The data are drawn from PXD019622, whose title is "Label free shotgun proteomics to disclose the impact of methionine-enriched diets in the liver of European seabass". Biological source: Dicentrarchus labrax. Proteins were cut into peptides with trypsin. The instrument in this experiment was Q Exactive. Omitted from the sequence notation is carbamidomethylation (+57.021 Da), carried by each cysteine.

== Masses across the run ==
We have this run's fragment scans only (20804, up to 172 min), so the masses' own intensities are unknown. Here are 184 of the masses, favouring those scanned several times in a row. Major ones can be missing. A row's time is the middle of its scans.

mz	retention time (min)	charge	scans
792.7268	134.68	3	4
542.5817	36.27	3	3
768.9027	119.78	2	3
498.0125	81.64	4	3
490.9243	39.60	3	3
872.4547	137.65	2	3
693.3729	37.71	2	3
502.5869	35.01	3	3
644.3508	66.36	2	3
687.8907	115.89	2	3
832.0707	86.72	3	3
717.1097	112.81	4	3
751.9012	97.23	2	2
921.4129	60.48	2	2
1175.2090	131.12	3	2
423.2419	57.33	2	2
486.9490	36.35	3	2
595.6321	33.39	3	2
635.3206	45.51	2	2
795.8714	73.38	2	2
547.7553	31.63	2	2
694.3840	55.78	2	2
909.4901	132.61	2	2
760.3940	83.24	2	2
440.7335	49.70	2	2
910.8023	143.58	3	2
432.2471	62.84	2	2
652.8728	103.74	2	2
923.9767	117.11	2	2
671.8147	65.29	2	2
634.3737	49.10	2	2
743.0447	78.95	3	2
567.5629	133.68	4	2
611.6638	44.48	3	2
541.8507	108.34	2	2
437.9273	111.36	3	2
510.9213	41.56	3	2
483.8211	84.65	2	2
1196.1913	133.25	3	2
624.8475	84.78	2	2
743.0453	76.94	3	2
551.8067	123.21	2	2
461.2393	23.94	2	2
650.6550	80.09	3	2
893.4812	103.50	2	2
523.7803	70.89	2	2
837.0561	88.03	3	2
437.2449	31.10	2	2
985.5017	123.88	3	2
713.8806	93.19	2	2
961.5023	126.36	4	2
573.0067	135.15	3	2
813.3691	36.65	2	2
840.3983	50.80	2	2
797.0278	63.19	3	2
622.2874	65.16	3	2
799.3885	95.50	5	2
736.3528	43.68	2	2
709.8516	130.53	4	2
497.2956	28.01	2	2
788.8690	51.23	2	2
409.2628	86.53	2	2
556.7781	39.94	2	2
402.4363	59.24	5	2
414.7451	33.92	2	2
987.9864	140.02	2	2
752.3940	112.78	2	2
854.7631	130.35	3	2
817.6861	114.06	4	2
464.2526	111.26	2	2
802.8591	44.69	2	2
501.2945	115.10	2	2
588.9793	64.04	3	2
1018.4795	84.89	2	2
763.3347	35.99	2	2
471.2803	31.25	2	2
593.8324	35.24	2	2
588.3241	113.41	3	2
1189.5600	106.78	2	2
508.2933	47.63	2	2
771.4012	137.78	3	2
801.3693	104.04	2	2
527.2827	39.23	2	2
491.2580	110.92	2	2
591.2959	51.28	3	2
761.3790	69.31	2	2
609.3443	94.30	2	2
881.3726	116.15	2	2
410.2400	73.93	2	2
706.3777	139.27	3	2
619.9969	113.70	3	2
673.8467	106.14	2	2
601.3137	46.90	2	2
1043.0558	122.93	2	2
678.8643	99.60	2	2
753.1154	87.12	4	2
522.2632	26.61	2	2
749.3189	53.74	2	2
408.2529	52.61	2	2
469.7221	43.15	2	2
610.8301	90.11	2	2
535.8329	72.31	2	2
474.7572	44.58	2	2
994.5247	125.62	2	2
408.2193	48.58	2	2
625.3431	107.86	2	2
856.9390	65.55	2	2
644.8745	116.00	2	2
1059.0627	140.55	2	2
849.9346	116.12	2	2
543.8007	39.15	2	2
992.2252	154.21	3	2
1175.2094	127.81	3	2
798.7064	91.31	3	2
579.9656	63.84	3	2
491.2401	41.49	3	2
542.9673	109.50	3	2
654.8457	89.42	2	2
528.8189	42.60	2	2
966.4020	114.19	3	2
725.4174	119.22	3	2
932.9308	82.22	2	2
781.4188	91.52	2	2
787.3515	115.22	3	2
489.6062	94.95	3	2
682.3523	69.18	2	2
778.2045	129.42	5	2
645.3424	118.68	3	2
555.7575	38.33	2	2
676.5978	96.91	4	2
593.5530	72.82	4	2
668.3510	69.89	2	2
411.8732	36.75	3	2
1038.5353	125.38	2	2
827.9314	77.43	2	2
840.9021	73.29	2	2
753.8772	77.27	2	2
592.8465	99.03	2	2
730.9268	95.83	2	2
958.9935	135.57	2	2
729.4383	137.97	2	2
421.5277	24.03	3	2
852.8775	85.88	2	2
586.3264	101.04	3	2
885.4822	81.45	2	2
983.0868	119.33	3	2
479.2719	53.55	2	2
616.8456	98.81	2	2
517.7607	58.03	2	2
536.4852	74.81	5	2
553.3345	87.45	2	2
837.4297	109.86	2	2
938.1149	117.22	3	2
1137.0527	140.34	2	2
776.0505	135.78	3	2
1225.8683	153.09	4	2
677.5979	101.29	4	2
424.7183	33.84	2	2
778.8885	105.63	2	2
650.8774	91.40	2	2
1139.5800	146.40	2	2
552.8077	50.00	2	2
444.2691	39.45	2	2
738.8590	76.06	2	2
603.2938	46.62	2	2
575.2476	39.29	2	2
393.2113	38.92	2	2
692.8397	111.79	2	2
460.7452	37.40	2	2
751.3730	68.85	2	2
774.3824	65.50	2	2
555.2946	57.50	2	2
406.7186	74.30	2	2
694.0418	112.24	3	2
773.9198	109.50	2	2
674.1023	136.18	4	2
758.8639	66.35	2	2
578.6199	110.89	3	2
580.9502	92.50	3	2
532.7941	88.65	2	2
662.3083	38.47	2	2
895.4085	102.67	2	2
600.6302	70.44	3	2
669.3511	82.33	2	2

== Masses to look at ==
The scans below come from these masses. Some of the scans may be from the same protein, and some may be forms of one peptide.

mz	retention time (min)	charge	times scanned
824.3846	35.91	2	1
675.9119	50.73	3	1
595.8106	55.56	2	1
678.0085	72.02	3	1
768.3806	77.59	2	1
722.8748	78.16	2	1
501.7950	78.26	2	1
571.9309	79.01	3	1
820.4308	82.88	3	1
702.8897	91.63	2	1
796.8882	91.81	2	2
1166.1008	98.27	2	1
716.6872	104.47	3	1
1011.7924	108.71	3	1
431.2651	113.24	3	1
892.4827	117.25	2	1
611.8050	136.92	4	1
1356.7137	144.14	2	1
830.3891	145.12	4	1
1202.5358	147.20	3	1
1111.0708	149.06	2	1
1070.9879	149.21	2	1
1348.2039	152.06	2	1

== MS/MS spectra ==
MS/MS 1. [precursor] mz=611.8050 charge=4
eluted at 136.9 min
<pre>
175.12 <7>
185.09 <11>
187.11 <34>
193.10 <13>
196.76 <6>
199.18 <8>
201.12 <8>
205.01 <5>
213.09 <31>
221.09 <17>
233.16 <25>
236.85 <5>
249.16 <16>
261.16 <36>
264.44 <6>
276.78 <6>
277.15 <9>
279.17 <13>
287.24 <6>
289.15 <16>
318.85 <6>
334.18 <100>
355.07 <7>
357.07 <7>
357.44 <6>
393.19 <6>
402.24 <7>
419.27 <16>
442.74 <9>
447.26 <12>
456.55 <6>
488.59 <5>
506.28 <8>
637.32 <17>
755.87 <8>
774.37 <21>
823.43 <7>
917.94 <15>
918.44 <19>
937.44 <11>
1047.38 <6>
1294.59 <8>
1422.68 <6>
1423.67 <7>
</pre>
Rank 1: YGYILPDISKDELYHMLSMR
How sure: confident
Identified fragments: y1 at 175.12; y3 at 393.19; y4 at 506.28; y5 at 637.32; y6 at 774.37; y7 at 937.44; y10 at 1294.59; y11 at 1422.68; y15^2+ at 917.94; b2 at 221.09; a2 at 193.10; internal-GYI at 334.18; internal-GYIL at 447.26; y15^2+ iso1 at 918.44; y11 iso1 at 1423.67

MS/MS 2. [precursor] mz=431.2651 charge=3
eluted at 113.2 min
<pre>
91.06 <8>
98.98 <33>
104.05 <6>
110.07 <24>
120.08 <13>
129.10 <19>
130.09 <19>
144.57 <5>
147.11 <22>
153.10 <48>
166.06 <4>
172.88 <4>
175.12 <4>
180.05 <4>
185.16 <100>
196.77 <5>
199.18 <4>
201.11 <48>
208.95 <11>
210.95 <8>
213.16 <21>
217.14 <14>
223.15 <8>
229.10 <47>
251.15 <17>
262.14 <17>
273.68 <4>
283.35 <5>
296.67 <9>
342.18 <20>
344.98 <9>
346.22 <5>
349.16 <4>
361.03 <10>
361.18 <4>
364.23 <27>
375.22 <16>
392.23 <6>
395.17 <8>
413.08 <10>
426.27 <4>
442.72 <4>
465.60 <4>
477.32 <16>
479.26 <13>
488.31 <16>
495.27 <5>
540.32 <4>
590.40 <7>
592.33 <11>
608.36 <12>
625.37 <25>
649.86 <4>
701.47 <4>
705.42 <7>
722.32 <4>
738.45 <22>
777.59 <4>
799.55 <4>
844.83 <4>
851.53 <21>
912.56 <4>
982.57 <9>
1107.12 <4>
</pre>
Rank 1: LVPMIIHLLDK
How sure: confident
Identified fragments: y1 at 147.11; y2 at 262.14; y3 at 375.22; y4 at 488.31; y5 at 625.37; y6 at 738.45; y7 at 851.53; y7^2+ at 426.27; y8 at 982.57; y9^2+ at 540.32; b2 at 213.16; y1-H2O at 129.10; y1-NH3 at 130.09; a2 at 185.16; internal-PMI at 342.18; internal-IIH at 364.23; internal-IIHL at 477.32; internal-HLLD at 479.26; internal-MIIH at 495.27; internal-PMIIH at 592.33; Imm-M at 104.05; Imm-H at 110.07

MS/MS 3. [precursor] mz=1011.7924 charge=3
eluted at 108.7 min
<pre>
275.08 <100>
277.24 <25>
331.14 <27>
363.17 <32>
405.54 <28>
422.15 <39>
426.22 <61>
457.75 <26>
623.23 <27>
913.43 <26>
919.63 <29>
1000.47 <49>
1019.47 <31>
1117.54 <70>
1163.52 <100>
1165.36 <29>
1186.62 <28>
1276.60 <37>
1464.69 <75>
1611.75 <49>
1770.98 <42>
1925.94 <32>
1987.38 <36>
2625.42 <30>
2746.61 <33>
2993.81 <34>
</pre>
Rank 1: NCFQSYPVGGPSQFSTIYSLNMEHNR
How sure: probable
Identified fragments: y3 at 426.22; y7 at 913.43; y8 at 1000.47; y9 at 1163.52; y10 at 1276.60; y12 at 1464.69; y13 at 1611.75; y18^2+ at 1019.47; y20^2+ at 1117.54; b2 at 275.08; b3 at 422.15; internal-FQS at 363.17

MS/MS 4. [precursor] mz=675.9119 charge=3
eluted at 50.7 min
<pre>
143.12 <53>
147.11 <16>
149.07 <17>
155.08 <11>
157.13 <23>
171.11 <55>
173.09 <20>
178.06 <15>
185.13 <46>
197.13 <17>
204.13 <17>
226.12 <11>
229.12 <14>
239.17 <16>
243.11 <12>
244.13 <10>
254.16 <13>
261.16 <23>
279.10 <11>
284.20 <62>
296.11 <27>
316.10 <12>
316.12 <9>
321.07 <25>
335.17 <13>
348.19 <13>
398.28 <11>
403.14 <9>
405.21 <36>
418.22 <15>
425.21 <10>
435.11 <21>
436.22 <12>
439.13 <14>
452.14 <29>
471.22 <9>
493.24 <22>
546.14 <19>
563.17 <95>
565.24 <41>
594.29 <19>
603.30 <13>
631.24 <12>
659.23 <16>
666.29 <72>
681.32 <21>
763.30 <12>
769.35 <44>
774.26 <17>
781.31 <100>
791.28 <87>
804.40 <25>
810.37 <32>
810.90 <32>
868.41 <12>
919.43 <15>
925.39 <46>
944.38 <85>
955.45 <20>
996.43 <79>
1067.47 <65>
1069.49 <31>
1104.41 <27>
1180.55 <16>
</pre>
Rank 1: CCNQLDMCYDTCGSNK
How sure: confident
Identified fragments: y1 at 147.11; y2 at 261.16; y3 at 348.19; y4 at 405.21; y5 at 565.24; y6 at 666.29; y7 at 781.31; y8 at 944.38; y9 at 1104.41; b2 at 321.07; b3 at 435.11; b4 at 563.17; b6 at 791.28; y2-NH3 at 244.13; y7-H2O at 763.30; b4-NH3 at 546.14; b5-NH3 at 659.23; b6-NH3 at 774.26; internal-CNQ at 403.14; internal-CYD at 439.13; internal-NQLD at 471.22
Looks chimeric with: GILAADESTGTMGK [z=2] - b2 at 171.11; y2 at 204.13; b3 at 284.20; y3 at 335.17; y4 at 436.22; y5 at 493.24; y6 at 594.29; y7 at 681.32; y8 at 810.37; y9 at 925.39; y10 at 996.43; y11 at 1067.47; y12 at 1180.55

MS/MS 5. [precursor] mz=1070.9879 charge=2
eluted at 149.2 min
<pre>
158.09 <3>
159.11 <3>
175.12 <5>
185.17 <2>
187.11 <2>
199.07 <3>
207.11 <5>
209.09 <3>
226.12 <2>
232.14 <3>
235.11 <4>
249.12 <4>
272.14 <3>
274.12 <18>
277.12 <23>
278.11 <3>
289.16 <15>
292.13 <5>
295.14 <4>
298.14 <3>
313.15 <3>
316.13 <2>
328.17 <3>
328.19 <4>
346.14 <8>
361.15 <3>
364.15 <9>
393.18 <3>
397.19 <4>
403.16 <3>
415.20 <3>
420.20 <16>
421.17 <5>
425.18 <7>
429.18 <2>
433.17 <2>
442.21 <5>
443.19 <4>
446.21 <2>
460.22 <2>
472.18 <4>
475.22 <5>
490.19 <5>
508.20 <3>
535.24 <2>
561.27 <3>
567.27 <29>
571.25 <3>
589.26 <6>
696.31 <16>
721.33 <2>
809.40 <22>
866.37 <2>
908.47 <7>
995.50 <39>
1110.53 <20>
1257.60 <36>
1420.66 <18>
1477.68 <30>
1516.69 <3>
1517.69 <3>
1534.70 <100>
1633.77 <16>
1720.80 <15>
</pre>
Rank 1: GSFESVGGYFDSVLEFMGGR
How sure: confident
Identified fragments: y1 at 175.12; y2 at 232.14; y3 at 289.16; y4 at 420.20; y5 at 567.27; y6 at 696.31; y7 at 809.40; y8 at 908.47; y9 at 995.50; y10 at 1110.53; y11 at 1257.60; y12 at 1420.66; y13 at 1477.68; y14 at 1534.70; y15 at 1633.77; y16 at 1720.80; b3 at 292.13; b4 at 421.17; b5 at 508.20; y1-NH3 at 158.09; y3-NH3 at 272.14; y14-H2O at 1516.69; y14-NH3 at 1517.69; b3-H2O at 274.12; b4-H2O at 403.16; b5-H2O at 490.19; b6-H2O at 589.26; b9-H2O at 866.37; a4 at 393.18; internal-SV-CO at 159.11; internal-SV at 187.11; internal-SF-CO at 207.11; internal-SF at 235.11; internal-FE-CO at 249.12; internal-FE at 277.12; internal-GGY at 278.11; internal-SFE-H2O at 346.14; internal-SFE at 364.15; internal-GGYF at 425.18

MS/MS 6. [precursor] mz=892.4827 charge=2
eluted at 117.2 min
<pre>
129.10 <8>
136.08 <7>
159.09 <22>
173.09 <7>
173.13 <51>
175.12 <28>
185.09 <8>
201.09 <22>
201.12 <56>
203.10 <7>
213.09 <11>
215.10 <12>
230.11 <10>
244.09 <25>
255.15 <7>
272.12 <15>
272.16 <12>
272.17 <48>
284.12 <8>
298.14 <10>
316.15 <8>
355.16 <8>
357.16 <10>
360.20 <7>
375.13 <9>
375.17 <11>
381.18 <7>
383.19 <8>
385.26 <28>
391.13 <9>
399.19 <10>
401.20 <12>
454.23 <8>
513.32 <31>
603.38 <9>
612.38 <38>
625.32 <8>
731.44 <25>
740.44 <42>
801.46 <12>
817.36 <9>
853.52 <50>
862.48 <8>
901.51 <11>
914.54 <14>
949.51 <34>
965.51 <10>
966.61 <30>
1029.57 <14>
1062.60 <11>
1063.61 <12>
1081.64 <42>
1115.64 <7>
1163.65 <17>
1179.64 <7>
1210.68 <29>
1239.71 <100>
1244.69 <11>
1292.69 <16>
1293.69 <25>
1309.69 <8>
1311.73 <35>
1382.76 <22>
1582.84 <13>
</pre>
Rank 1: VDTTQPIDLTQLVNAR
How sure: confident
Identified fragments: y1 at 175.12; y3 at 360.20; y7 at 801.46; y8 at 914.54; y9 at 1029.57; y11 at 1239.71; b2 at 215.10; b3 at 316.15; b3-H2O at 298.14; b4-H2O at 399.19
Looks chimeric with: TVAEATEDILQVQLPR [z=2] - b2 at 201.12; b3 at 272.16; y2 at 272.17; y3 at 385.26; b4 at 401.20; y4 at 513.32; y5 at 612.38; y6 at 740.44; b8 at 817.36; y7 at 853.52; y8 at 966.61; y9 at 1081.64; y10 at 1210.68; y11 at 1311.73; y12 at 1382.76; y14 at 1582.84

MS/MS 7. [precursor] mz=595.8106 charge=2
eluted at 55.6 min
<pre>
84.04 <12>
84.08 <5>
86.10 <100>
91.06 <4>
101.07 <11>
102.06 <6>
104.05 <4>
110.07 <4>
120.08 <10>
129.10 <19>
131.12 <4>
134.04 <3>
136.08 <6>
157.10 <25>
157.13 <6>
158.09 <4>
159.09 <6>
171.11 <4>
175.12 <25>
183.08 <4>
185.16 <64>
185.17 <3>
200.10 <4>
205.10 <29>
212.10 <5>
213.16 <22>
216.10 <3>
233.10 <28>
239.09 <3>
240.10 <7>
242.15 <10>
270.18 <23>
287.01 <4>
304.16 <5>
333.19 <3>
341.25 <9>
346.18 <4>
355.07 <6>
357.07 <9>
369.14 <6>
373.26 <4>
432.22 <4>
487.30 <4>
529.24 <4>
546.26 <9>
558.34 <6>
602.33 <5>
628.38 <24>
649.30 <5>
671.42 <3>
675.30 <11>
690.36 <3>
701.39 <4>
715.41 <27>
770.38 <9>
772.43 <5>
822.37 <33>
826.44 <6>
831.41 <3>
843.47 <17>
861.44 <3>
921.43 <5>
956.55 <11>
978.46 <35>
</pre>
Rank 1: LVGVFENQER
How sure: confident
Identified fragments: y1 at 175.12; y2 at 304.16; y3 at 432.22; y4 at 546.26; y5 at 675.30; y6 at 822.37; y7 at 921.43; y8 at 978.46; b2 at 213.16; b3 at 270.18; y1-NH3 at 158.09; y4-NH3 at 529.24; a2 at 185.16; internal-VG-CO at 129.10; internal-VG at 157.10; Imm-E-H2O at 84.04; Imm-L/I at 86.10; Imm-Q at 101.07; Imm-E at 102.06; Imm-F at 120.08

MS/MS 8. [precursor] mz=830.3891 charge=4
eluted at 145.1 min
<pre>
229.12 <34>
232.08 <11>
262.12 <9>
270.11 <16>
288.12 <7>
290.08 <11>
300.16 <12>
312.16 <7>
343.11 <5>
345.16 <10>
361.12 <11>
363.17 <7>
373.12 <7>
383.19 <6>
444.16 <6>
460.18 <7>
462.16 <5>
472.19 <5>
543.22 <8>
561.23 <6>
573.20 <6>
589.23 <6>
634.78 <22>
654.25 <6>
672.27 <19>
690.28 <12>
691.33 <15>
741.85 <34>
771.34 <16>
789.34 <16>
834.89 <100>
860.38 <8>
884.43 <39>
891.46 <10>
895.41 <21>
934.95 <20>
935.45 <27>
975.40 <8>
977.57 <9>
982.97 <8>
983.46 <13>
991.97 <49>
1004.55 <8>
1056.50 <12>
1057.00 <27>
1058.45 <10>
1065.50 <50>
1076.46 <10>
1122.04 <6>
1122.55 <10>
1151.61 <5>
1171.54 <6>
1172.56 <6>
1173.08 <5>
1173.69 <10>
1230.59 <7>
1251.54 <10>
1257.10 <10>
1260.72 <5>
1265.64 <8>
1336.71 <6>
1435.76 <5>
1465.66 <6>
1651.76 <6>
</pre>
Rank 1: VEACETVADTLFNTVWTLGCRPYMNSQR
How sure: confident
Identified fragments: y7 at 895.41; y10^2+ at 634.78; y11^2+ at 691.33; y12^2+ at 741.85; y13^2+ at 834.89; y14^2+ at 884.43; y15^2+ at 934.95; y16^2+ at 991.97; y17^2+ at 1065.50; y18^2+ at 1122.04; b2 at 229.12; b3 at 300.16; b4 at 460.18; b5 at 589.23; b6 at 690.28; b7 at 789.34; b8 at 860.38; b9 at 975.40; b10 at 1076.46; y10-NH3 at 1251.54; y12-NH3 at 1465.66; y13-NH3 at 1651.76; y16-H2O^2+ at 982.97; y16-NH3^2+ at 983.46; y17-H2O^2+ at 1056.50; y17-NH3^2+ at 1057.00; y21-NH3^2+ at 1257.10; b6-H2O at 672.27; b7-H2O at 771.34; b10-H2O at 1058.45; b11-H2O at 1171.54; a5 at 561.23; internal-AC at 232.08; internal-FN at 262.12; internal-ADT-H2O at 270.11; internal-ADT at 288.12; internal-CE at 290.08; internal-EAC-H2O at 343.11; internal-FNT-H2O at 345.16; internal-EAC at 361.12; internal-FNT at 363.17; internal-ACET at 462.16; y15^2+ iso1 at 935.45; y18^2+ iso1 at 1122.55

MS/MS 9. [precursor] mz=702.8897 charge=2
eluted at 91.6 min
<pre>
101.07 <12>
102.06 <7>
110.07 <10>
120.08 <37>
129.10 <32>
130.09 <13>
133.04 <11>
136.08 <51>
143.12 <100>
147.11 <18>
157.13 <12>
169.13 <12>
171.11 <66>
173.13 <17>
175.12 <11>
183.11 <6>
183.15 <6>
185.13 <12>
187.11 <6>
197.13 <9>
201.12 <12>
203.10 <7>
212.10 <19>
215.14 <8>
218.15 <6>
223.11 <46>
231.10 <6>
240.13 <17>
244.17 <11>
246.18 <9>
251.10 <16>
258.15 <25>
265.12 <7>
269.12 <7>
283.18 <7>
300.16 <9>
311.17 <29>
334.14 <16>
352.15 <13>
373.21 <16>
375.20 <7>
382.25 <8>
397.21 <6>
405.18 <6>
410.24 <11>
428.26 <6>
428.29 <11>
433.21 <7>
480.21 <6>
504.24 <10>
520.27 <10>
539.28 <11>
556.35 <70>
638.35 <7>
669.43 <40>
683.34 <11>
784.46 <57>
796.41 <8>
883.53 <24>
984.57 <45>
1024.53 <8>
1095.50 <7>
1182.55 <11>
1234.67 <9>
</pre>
Rank 1: AVSYTVDLPNVVK
How sure: confident
Identified fragments: y1 at 147.11; y2 at 246.18; y5 at 556.35; y6 at 669.43; y7 at 784.46; y8 at 883.53; y9 at 984.57; y11 at 1234.67; b2 at 171.11; b3 at 258.15; y1-H2O at 129.10; y1-NH3 at 130.09; b3-H2O at 240.13; b5-H2O at 504.24; a2 at 143.12; internal-TV-CO at 173.13; internal-TV-H2O at 183.11; internal-VS at 187.11; internal-TV at 201.12; internal-PN at 212.10; internal-SY-CO at 223.11; internal-SY at 251.10; internal-YT at 265.12; internal-PNV at 311.17; internal-SYT-H2O at 334.14; internal-SYT at 352.15; internal-PNVV at 410.24; Imm-Y at 136.08

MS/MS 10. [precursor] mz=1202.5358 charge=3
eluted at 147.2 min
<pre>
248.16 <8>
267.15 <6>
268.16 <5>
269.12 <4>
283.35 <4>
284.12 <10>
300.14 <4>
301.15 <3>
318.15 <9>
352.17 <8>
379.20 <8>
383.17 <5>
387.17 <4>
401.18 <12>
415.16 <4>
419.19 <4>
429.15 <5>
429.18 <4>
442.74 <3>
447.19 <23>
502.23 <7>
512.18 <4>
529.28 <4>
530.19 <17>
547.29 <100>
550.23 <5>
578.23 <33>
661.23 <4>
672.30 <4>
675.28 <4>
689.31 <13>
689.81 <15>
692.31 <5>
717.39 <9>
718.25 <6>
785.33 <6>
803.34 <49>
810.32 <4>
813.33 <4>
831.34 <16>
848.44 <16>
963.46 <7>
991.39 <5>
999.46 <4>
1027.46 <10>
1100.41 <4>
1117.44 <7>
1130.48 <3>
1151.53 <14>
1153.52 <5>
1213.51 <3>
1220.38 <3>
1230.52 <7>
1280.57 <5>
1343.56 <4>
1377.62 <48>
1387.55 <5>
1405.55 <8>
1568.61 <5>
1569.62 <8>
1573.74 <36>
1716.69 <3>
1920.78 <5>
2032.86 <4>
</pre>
Rank 1: PGYEMPQPNGCSSYFFGLPVPEGMDMGIPAMTK
How sure: confident
Identified fragments: y2 at 248.16; y3 at 379.20; y5 at 547.29; y7 at 717.39; y8 at 848.44; y9 at 963.46; y11 at 1151.53; y12 at 1280.57; y13 at 1377.62; y13^2+ at 689.31; y15 at 1573.74; b3 at 318.15; b4 at 447.19; b5 at 578.23; b6 at 675.28; b7 at 803.34; b13 at 1405.55; b14 at 1568.61; b18 at 2032.86; y5-H2O at 529.28; b3-H2O at 300.14; b4-H2O at 429.18; b7-H2O at 785.33; b13-H2O at 1387.55; a4 at 419.19; a5 at 550.23; internal-GLP at 268.16; internal-PNG at 269.12; internal-PEG at 284.12; internal-FFG at 352.17; internal-PAMT at 401.18; internal-PEGM at 415.16; internal-PNGC at 429.15; internal-PEGMD at 530.19; internal-PEGMDM at 661.23; y13^2+ iso1 at 689.81; b14 iso1 at 1569.62

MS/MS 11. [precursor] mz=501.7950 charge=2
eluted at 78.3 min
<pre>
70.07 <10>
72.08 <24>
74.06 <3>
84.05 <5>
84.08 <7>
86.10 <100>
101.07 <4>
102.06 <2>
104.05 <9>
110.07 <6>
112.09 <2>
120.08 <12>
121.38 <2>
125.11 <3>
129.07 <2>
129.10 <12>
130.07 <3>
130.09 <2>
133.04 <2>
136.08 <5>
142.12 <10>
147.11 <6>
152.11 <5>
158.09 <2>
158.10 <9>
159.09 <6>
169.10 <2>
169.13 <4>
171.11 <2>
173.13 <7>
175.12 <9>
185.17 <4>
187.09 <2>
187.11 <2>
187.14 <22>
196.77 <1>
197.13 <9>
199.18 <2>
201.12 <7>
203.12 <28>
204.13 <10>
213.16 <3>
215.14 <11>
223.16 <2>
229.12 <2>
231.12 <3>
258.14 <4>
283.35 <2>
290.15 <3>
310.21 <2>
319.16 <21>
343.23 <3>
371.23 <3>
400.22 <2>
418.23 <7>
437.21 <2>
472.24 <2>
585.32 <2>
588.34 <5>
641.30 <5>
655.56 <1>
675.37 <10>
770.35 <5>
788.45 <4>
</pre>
Rank 1: LTLSGLVDGK
How sure: confident
Identified fragments: y1 at 147.11; y2 at 204.13; y3 at 319.16; y4 at 418.23; y6 at 588.34; y7 at 675.37; y8 at 788.45; b2 at 215.14; y1-H2O at 129.10; y1-NH3 at 130.09; y2-NH3 at 187.11; y4-H2O at 400.22; b2-H2O at 197.13; b3-H2O at 310.21; a2 at 187.14; internal-GL at 171.11; internal-LS-CO at 173.13; internal-LV-CO at 185.17; internal-LS at 201.12; internal-LV at 213.16; internal-LSG at 258.14; internal-LSGL at 371.23; Imm-V at 72.08; Imm-T at 74.06; Imm-K-NH3 at 84.08; Imm-L/I at 86.10

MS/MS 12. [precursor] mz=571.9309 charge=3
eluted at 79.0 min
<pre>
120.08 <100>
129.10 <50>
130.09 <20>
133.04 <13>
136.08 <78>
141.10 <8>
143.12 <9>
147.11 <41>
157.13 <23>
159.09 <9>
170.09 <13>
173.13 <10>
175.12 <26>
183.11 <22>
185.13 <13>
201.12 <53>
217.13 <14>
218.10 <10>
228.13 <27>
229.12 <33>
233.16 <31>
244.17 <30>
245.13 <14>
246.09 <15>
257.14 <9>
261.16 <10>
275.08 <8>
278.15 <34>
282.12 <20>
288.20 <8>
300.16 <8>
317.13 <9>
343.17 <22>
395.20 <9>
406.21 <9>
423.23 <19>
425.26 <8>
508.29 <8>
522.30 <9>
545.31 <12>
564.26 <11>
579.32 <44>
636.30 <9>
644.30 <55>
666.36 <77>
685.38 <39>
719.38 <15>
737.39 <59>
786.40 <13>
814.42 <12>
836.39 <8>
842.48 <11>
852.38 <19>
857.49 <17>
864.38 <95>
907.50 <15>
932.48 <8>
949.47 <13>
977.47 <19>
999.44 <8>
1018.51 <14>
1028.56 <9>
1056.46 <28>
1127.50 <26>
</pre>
Rank 1: IDINMAGFSEKDDMK
How sure: confident
Identified fragments: y1 at 147.11; y2 at 278.15; y5 at 636.30; y7 at 852.38; y8 at 999.44; y9 at 1056.46; y10 at 1127.50; y10^2+ at 564.26; b2 at 229.12; y1-H2O at 129.10; y1-NH3 at 130.09; a2 at 201.12; internal-NMA at 317.13; Imm-F at 120.08

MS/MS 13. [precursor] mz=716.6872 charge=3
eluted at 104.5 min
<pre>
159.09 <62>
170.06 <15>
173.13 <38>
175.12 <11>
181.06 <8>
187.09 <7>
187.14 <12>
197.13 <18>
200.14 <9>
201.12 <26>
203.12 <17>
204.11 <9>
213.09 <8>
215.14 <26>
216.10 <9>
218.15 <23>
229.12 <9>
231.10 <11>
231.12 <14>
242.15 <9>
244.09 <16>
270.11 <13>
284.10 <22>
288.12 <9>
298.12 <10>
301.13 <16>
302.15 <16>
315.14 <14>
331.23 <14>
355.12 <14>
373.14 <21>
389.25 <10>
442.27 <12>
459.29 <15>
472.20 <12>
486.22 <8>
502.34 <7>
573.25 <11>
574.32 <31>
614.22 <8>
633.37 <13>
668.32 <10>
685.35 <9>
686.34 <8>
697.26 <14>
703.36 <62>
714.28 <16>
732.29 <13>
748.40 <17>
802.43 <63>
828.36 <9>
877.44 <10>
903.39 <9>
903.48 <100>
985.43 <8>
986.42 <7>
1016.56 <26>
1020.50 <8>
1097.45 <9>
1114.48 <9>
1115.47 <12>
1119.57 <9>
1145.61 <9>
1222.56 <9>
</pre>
Rank 1: WNTDNTLGTEITVEDQIAK
How sure: confident
Identified fragments: y2 at 218.15; y3 at 331.23; y4 at 459.29; y5 at 574.32; y6 at 703.36; y7 at 802.43; y8 at 903.48; y9 at 1016.56; y10 at 1145.61; b2 at 301.13; b6 at 732.29; y2-H2O at 200.14; y2-NH3 at 201.12; y4-NH3 at 442.27; y6-H2O at 685.35; y6-NH3 at 686.34; b2-NH3 at 284.10; b5-NH3 at 614.22; b6-H2O at 714.28; b9-H2O at 985.43; b9-NH3 at 986.42; b10-H2O at 1114.48; internal-TL-CO at 187.14; internal-TL-H2O at 197.13; internal-TE-H2O at 213.09; internal-TL at 215.14; internal-NT at 216.10; internal-VE at 229.12; internal-TE at 231.10; internal-QI at 242.15; internal-DQ at 244.09; internal-GTE-H2O at 270.11; internal-GTE at 288.12; internal-EDQ-H2O at 355.12; internal-EDQ at 373.14; internal-VEDQ at 472.20; internal-EDQI at 486.22; Imm-W at 159.09

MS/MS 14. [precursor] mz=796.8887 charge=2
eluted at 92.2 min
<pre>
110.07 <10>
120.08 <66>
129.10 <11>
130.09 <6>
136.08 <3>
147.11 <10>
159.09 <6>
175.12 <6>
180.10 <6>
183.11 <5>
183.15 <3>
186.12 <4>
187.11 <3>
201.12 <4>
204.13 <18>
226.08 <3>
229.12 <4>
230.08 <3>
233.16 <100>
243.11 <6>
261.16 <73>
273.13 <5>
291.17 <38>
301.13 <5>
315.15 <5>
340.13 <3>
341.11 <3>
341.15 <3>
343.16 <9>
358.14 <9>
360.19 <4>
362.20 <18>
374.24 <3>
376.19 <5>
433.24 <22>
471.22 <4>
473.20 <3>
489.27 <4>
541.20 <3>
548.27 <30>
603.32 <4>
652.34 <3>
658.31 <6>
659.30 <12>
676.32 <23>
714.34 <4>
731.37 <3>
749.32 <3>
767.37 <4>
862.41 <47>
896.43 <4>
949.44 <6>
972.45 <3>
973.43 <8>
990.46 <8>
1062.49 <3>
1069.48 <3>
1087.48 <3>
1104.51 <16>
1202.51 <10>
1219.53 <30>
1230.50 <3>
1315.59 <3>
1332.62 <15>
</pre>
Rank 1: LFIN[+0.9840]NQWQDAASGK
How sure: confident
Identified fragments: y1 at 147.11; y2 at 204.13; y3 at 291.17; y4 at 362.20; y5 at 433.24; y6 at 548.27; y7 at 676.32; y8 at 862.41; y9 at 990.46; y10 at 1104.51; y11 at 1219.53; y12 at 1332.62; b2 at 261.16; b3 at 374.24; b4 at 489.27; b5 at 603.32; b6 at 731.37; y1-H2O at 129.10; y1-NH3 at 130.09; y2-H2O at 186.12; y2-NH3 at 187.11; y7-H2O at 658.31; y7-NH3 at 659.30; y9-H2O at 972.45; y9-NH3 at 973.43; y10-NH3 at 1087.48; y11-NH3 at 1202.51; y12-NH3 at 1315.59; b6-NH3 at 714.34; a2 at 233.16; internal-IN[+0.9840]-CO at 201.12; internal-IN[+0.9840] at 229.12; internal-N[+0.9840]N at 230.08; internal-NQ at 243.11; internal-QW at 315.15; internal-IN[+0.9840]N at 343.16; internal-N[+0.9840]NQ at 358.14; internal-FIN[+0.9840] at 376.19; internal-IN[+0.9840]NQ at 471.22; Imm-F at 120.08; Imm-W at 159.09

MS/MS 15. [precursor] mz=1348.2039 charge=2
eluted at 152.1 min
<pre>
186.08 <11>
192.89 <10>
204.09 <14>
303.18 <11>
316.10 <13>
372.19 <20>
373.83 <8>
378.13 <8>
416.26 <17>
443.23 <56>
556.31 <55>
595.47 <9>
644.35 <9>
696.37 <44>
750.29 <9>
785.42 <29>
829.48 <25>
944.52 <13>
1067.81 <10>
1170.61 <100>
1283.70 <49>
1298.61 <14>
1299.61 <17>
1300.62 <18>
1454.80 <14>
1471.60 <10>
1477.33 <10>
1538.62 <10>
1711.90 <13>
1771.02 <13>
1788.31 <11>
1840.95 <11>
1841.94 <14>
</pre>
Rank 1: [-17.0265]-QLFALSAAAEEQGILPEDLSNVIQR
How sure: probable
Identified fragments: y2 at 303.18; y3 at 416.26; y7 at 829.48; y8 at 944.52; y10 at 1170.61; y11 at 1283.70; b3 at 372.19; b4 at 443.23; b5 at 556.31; b8 at 785.42; b13 at 1299.61; b7-H2O at 696.37; b13 iso1 at 1300.62

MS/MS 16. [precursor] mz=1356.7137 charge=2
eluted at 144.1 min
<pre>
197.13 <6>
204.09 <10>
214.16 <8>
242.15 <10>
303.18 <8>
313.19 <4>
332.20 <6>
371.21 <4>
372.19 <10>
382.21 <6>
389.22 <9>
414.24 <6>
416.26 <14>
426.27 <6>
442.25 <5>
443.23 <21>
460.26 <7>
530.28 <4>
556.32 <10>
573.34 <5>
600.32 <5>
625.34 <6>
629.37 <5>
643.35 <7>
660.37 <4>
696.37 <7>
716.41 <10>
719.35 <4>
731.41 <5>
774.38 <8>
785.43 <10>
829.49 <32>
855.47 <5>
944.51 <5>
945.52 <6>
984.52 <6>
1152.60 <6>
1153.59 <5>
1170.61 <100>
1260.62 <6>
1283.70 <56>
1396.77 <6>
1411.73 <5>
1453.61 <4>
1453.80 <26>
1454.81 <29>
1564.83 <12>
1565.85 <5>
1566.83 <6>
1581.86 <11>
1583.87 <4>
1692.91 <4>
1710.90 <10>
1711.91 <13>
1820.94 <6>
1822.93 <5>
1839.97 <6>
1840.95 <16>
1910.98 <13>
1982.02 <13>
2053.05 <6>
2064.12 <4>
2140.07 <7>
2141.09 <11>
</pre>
Compared with scan 15, this peptide measures about 17.02 Da heavier. Recurring here: that scan's y2, y3, y7, y8, y10 and y11. Shifted by that mass: that scan's b3 to 389.22, b4 to 460.26, b5 to 573.34.
Rank 1: QLFALSAAAEEQGILPEDLSNVIQR
How sure: confident
Identified fragments: y2 at 303.18; y3 at 416.26; y5 at 629.37; y6 at 716.41; y7 at 829.49; y8 at 944.51; y10 at 1170.61; y11 at 1283.70; y12 at 1396.77; y13 at 1453.80; y14 at 1581.86; y15 at 1710.90; y17 at 1910.98; y18 at 1982.02; y19 at 2053.05; y20 at 2140.07; b2 at 242.15; b3 at 389.22; b4 at 460.26; b5 at 573.34; b6 at 660.37; b7 at 731.41; y10-H2O at 1152.60; y10-NH3 at 1153.59; y14-NH3 at 1564.83; y15-H2O at 1692.91; y16-NH3 at 1822.93; b3-H2O at 371.21; b3-NH3 at 372.19; b4-H2O at 442.25; b4-NH3 at 443.23; b5-NH3 at 556.32; b6-NH3 at 643.35; b8-NH3 at 785.43; b9-H2O at 855.47; b10-H2O at 984.52; b14-H2O at 1411.73; a2 at 214.16; internal-LFA at 332.20; internal-LSNV at 414.24; y8 iso1 at 945.52; y13 iso1 at 1454.81; y15 iso1 at 1711.91; y20 iso1 at 2141.09

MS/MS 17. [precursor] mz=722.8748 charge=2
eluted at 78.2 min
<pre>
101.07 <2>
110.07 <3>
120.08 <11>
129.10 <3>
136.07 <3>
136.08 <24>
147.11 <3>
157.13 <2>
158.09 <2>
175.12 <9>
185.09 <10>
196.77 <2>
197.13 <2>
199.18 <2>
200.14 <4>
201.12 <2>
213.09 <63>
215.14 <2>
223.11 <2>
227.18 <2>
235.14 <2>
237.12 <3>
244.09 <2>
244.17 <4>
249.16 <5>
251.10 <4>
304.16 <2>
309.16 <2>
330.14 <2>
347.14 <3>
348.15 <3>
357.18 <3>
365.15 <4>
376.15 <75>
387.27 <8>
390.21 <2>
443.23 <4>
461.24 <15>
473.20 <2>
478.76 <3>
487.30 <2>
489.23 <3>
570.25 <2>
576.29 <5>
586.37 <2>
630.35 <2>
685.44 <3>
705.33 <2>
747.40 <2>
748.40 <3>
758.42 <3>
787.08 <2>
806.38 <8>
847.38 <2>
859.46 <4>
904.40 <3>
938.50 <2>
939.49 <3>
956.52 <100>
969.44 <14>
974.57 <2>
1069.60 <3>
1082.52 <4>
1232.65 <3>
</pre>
Rank 1: PDYIPTQQDVLR
How sure: confident
Identified fragments: y1 at 175.12; y3 at 387.27; y5 at 630.35; y6 at 758.42; y7 at 859.46; y8 at 956.52; y8^2+ at 478.76; y9 at 1069.60; y10 at 1232.65; b2 at 213.09; b3 at 376.15; b4 at 489.23; y1-NH3 at 158.09; y8-H2O at 938.50; y8-NH3 at 939.49; a2 at 185.09; a3 at 348.15; a4 at 461.24; internal-QD at 244.09; internal-PTQQD at 570.25; Imm-Q at 101.07; Imm-Y at 136.08

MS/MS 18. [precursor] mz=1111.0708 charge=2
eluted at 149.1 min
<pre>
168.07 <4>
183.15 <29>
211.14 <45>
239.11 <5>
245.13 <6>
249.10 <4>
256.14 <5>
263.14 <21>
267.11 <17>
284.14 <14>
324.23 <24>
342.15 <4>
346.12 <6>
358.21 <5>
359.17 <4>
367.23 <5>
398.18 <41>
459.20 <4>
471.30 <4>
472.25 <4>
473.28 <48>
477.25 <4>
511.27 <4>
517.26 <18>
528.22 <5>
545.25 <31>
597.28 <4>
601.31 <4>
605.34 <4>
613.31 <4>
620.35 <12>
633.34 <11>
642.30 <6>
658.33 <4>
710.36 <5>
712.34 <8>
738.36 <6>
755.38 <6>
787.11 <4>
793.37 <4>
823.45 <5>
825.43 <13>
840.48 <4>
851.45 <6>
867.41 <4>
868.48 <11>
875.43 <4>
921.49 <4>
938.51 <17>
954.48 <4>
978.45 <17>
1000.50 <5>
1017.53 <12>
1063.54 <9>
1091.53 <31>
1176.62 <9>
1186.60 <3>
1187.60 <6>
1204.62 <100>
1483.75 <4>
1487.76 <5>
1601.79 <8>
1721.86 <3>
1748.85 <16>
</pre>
Rank 1: HEPIGVCGQIIPWNFPLLM
How sure: confident
Identified fragments: y2 at 263.14; y4 at 473.28; y5 at 620.35; y8 at 1017.53; b2 at 267.11; b4 at 477.25; b6 at 633.34; b7 at 793.37; b9 at 978.45; b10 at 1091.53; b11 at 1204.62; b13 at 1487.76; b14 at 1601.79; b15 at 1748.85; y8-NH3 at 1000.50; b2-H2O at 249.10; b11-H2O at 1186.60; b11-NH3 at 1187.60; a2 at 239.11; a6 at 605.34; a10 at 1063.54; a11 at 1176.62; internal-PI-CO at 183.15; internal-PI at 211.14; internal-FP at 245.13; internal-PW-CO at 256.14; internal-PW at 284.14; internal-IIP at 324.23; internal-CGQ at 346.12; internal-FPL at 358.21; internal-NFP at 359.17; internal-PIGV at 367.23; internal-PWN at 398.18; internal-CGQI at 459.20; internal-FPLL at 471.30; internal-IPWN at 511.27; internal-PWNF at 545.25; internal-PWNFP at 642.30; internal-PWNFPL at 755.38

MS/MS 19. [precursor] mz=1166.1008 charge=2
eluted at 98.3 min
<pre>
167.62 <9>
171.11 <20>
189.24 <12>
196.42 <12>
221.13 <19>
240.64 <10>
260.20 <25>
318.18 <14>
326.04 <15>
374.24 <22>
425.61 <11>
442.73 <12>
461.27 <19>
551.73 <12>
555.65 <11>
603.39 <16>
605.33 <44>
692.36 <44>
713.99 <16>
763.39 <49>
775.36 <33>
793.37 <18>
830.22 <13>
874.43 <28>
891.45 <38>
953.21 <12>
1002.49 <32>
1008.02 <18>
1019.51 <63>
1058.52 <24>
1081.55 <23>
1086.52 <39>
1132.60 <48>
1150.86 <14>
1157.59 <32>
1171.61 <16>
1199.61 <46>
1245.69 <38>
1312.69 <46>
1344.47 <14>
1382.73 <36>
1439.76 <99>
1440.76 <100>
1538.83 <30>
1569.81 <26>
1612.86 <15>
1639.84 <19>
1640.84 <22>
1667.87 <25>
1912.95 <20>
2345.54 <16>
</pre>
Rank 1: VAFTGSTEVGHLIQQASGSSNLK
How sure: confident
Identified fragments: y2 at 260.20; y3 at 374.24; y4 at 461.27; y6 at 605.33; y7 at 692.36; y8 at 763.39; y9 at 891.45; y10 at 1019.51; y11 at 1132.60; y12 at 1245.69; y13 at 1382.73; y14 at 1439.76; y15 at 1538.83; y16 at 1667.87; b2 at 171.11; b3 at 318.18; b8 at 793.37; b11 at 1086.52; b12 at 1199.61; b13 at 1312.69; b14 at 1440.76; b16 at 1639.84; y10-NH3 at 1002.49; b8-H2O at 775.36; b9-H2O at 874.43; a11 at 1058.52; a12 at 1171.61; precursor-NH3^2+ at 1157.59; b16 iso1 at 1640.84

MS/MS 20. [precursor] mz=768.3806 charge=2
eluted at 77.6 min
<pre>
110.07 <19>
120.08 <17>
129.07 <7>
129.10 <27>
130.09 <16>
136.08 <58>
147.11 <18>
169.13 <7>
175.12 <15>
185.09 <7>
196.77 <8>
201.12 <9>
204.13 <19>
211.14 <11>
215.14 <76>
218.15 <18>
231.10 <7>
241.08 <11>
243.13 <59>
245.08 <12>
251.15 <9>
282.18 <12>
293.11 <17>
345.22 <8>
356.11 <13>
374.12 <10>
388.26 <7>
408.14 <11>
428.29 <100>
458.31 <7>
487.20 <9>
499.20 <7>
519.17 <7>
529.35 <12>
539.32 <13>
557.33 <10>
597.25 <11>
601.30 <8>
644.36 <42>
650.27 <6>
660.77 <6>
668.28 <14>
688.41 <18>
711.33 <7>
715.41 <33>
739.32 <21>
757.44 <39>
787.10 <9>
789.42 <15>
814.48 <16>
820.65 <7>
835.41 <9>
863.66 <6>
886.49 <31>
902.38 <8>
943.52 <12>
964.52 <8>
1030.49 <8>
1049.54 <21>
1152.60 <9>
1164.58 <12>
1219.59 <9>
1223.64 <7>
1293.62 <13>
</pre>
Rank 1: LEEDYELSEPLAK
How sure: confident
Identified fragments: y1 at 147.11; y2 at 218.15; y4 at 428.29; y5 at 557.33; y6 at 644.36; y7 at 757.44; y8 at 886.49; y9 at 1049.54; y10 at 1164.58; y11 at 1293.62; b2 at 243.13; b4 at 487.20; b5 at 650.27; y1-H2O at 129.10; y1-NH3 at 130.09; y2-NH3 at 201.12; y5-H2O at 539.32; a2 at 215.14; internal-PL at 211.14; internal-ED at 245.08; internal-PLA at 282.18; internal-YE at 293.11; internal-EED-H2O at 356.11; internal-EED at 374.12; internal-EDY at 408.14; Imm-Y at 136.08

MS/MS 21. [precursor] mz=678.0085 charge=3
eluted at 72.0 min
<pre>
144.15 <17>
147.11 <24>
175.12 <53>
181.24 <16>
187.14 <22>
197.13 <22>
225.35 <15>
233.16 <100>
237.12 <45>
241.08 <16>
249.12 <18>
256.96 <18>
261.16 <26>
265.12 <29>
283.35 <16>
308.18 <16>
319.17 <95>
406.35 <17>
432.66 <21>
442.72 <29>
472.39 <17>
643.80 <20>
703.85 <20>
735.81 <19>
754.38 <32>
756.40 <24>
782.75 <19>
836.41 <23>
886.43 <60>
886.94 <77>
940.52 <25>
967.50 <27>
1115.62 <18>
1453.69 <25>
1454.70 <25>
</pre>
Rank 1: LFTYTYSTAPRPSIDGSR
How sure: probable
Identified fragments: y1 at 175.12; y3 at 319.17; y13^2+ at 703.85; y14^2+ at 754.38; y16^2+ at 886.43; b2 at 261.16; y9-NH3 at 967.50; a2 at 233.16; y16^2+ iso1 at 886.94

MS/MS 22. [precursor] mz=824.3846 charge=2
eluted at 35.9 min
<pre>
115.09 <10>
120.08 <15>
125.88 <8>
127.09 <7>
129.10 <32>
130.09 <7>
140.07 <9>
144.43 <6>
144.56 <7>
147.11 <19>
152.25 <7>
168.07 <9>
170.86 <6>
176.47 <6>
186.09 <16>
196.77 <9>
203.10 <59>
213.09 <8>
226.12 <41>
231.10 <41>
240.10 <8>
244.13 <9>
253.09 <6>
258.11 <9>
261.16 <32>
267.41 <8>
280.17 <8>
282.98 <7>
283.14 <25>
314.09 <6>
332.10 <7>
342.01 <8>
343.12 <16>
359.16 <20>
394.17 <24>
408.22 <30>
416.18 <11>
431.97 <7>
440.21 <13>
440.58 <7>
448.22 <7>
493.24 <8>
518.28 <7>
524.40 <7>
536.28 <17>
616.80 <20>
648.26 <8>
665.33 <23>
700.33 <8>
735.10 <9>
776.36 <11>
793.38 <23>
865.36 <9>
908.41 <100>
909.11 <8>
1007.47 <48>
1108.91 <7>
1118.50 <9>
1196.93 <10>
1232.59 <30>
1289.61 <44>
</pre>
Rank 1: TEQGPQVDQEQFNK
How sure: confident
Identified fragments: y1 at 147.11; y2 at 261.16; y3 at 408.22; y4 at 536.28; y5 at 665.33; y6 at 793.38; y7 at 908.41; y8 at 1007.47; y10 at 1232.59; y10^2+ at 616.80; y11 at 1289.61; b2 at 231.10; b3 at 359.16; b4 at 416.18; y1-H2O at 129.10; y1-NH3 at 130.09; y2-NH3 at 244.13; y6-NH3 at 776.36; y9-NH3 at 1118.50; y12-H2O^2+ at 700.33; b2-H2O at 213.09; a2 at 203.10; internal-QG at 186.09; internal-PQ at 226.12; internal-EQ-H2O at 240.10; internal-EQ at 258.11; internal-QGP at 283.14; internal-PQVD at 440.21; Imm-F at 120.08

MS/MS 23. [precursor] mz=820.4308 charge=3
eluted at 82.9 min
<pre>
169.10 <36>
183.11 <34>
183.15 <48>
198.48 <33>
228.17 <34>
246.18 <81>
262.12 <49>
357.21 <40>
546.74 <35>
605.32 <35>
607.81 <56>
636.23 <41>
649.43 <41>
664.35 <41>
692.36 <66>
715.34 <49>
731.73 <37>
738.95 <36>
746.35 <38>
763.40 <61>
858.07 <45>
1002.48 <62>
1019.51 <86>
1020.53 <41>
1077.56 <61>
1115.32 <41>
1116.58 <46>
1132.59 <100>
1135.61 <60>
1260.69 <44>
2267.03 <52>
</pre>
Compared with scan 19, the neutral mass is about 128.08 Da heavier. The peaks in common include scan 19's y6, y7, y8, y10 and y11.
Rank 1: KVAFTGSTEVGHLIQQASGSSNLK
How sure: probable
Identified fragments: y6 at 605.32; y7 at 692.36; y8 at 763.40; y10 at 1019.51; y11 at 1132.59; y22^2+ at 1116.58; b2 at 228.17; b10 at 1020.53; b11 at 1077.56; b12^2+ at 607.81; b13^2+ at 664.35; y3-NH3 at 357.21; y10-NH3 at 1002.48

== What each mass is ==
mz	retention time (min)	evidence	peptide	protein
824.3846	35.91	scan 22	TEQGPQVDQEQFNK	aldehyde dehydrogenase (NAD(+)) (A0A8C4I7D7)
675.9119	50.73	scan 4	CCNQLDMCYDTCGSNK	PLA2G12B
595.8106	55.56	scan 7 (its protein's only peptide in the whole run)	LVGVFENQER	nudt3b (rests on one peptide)
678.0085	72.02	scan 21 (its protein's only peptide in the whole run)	LFTYTYSTAPRPSIDGSR	Protein-serine/threonine kinase (A0A8C4IYX2) (rests on one peptide)
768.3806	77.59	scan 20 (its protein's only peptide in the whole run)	LEEDYELSEPLAK	serpinb1 (rests on one peptide)
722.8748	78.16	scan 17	PDYIPTQQDVLR	Guanine nucleotide-binding protein G(i) subunit alpha-2 (A0A8C4FFE8)
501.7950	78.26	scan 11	LTLSGLVDGK	vdac2
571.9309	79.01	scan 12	IDINMAGFSEKDDMK	Plastin-3 (A0A8C4IJ89)
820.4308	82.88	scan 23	KVAFTGSTEVGHLIQQASGSSNLK	aldehyde dehydrogenase (NAD(+)) (A0A8C4I7D7)
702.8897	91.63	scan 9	AVSYTVDLPNVVK	aldehyde dehydrogenase (NAD(+)) (A0A8C4I7D7)
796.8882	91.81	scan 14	LFIN[+0.9840]NQWQDAASGK	aldehyde dehydrogenase (NAD(+)) (A0A8C4I7D7)
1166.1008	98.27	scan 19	VAFTGSTEVGHLIQQASGSSNLK	aldehyde dehydrogenase (NAD(+)) (A0A8C4I7D7)
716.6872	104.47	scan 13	WNTDNTLGTEITVEDQIAK	vdac2
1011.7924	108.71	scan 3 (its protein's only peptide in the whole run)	NCFQSYPVGGPSQFSTIYSLNMEHNR	shoc2 (rests on one peptide)
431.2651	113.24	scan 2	LVPMIIHLLDK	Importin subunit alpha (A0A8P4G1M5)
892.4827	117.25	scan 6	VDTTQPIDLTQLVNAR	mrpl15
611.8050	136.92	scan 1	YGYILPDISKDELYHMLSMR	mrpl15
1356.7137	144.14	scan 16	QLFALSAAAEEQGILPEDLSNVIQR	Guanine nucleotide-binding protein G(i) subunit alpha-2 (A0A8C4FFE8)
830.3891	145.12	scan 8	VEACETVADTLFNTVWTLGCRPYMNSQR	PLA2G12B
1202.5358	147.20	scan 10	PGYEMPQPNGCSSYFFGLPVPEGMDMGIPAMTK	PLA2G12B
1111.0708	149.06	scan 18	HEPIGVCGQIIPWNFPLLM	aldehyde dehydrogenase (NAD(+)) (A0A8C4I7D7)
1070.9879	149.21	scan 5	GSFESVGGYFDSVLEFMGGR	PLA2G12B
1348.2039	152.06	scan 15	[-17.0265]-QLFALSAAAEEQGILPEDLSNVIQR	Guanine nucleotide-binding protein G(i) subunit alpha-2 (A0A8C4FFE8)

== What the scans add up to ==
- Scans 1 and 6: 2 peptides of Large ribosomal subunit protein uL15m (mrpl15, A0A8C4I1L0). These scans cover residues 110-125 and 244-263 of its 300 residues.
- Scans 4, 5, 8 and 10: 4 peptides of Group XIIB secretory phospholipase A2-like protein (PLA2G12B, A0A172EAM2). These scans cover residues 59-78, 96-144 and 172-199 of its 212 residues.
- Scans 9, 14, 18, 19, 22 and 23: 6 peptides of aldehyde dehydrogenase (NAD(+)) (LOC127367446, A0A8C4I7D7). These scans cover residues 76-89, 169-181, 210-228, 294-317 and 393-406 of its 554 residues.
- Scans 11 and 13: 2 peptides of Non-selective voltage-gated ion channel VDAC2 (vdac2, A0A8C4GVP1). These scans cover residues 143-161 and 325-334 of its 351 residues.
- Scans 15, 16 and 17: 2 peptides of Guanine nucleotide-binding protein G(i) subunit alpha-2 (LOC127371272, A0A8C4FFE8). These scans cover residues 120-144 and 180-191 of its 369 residues.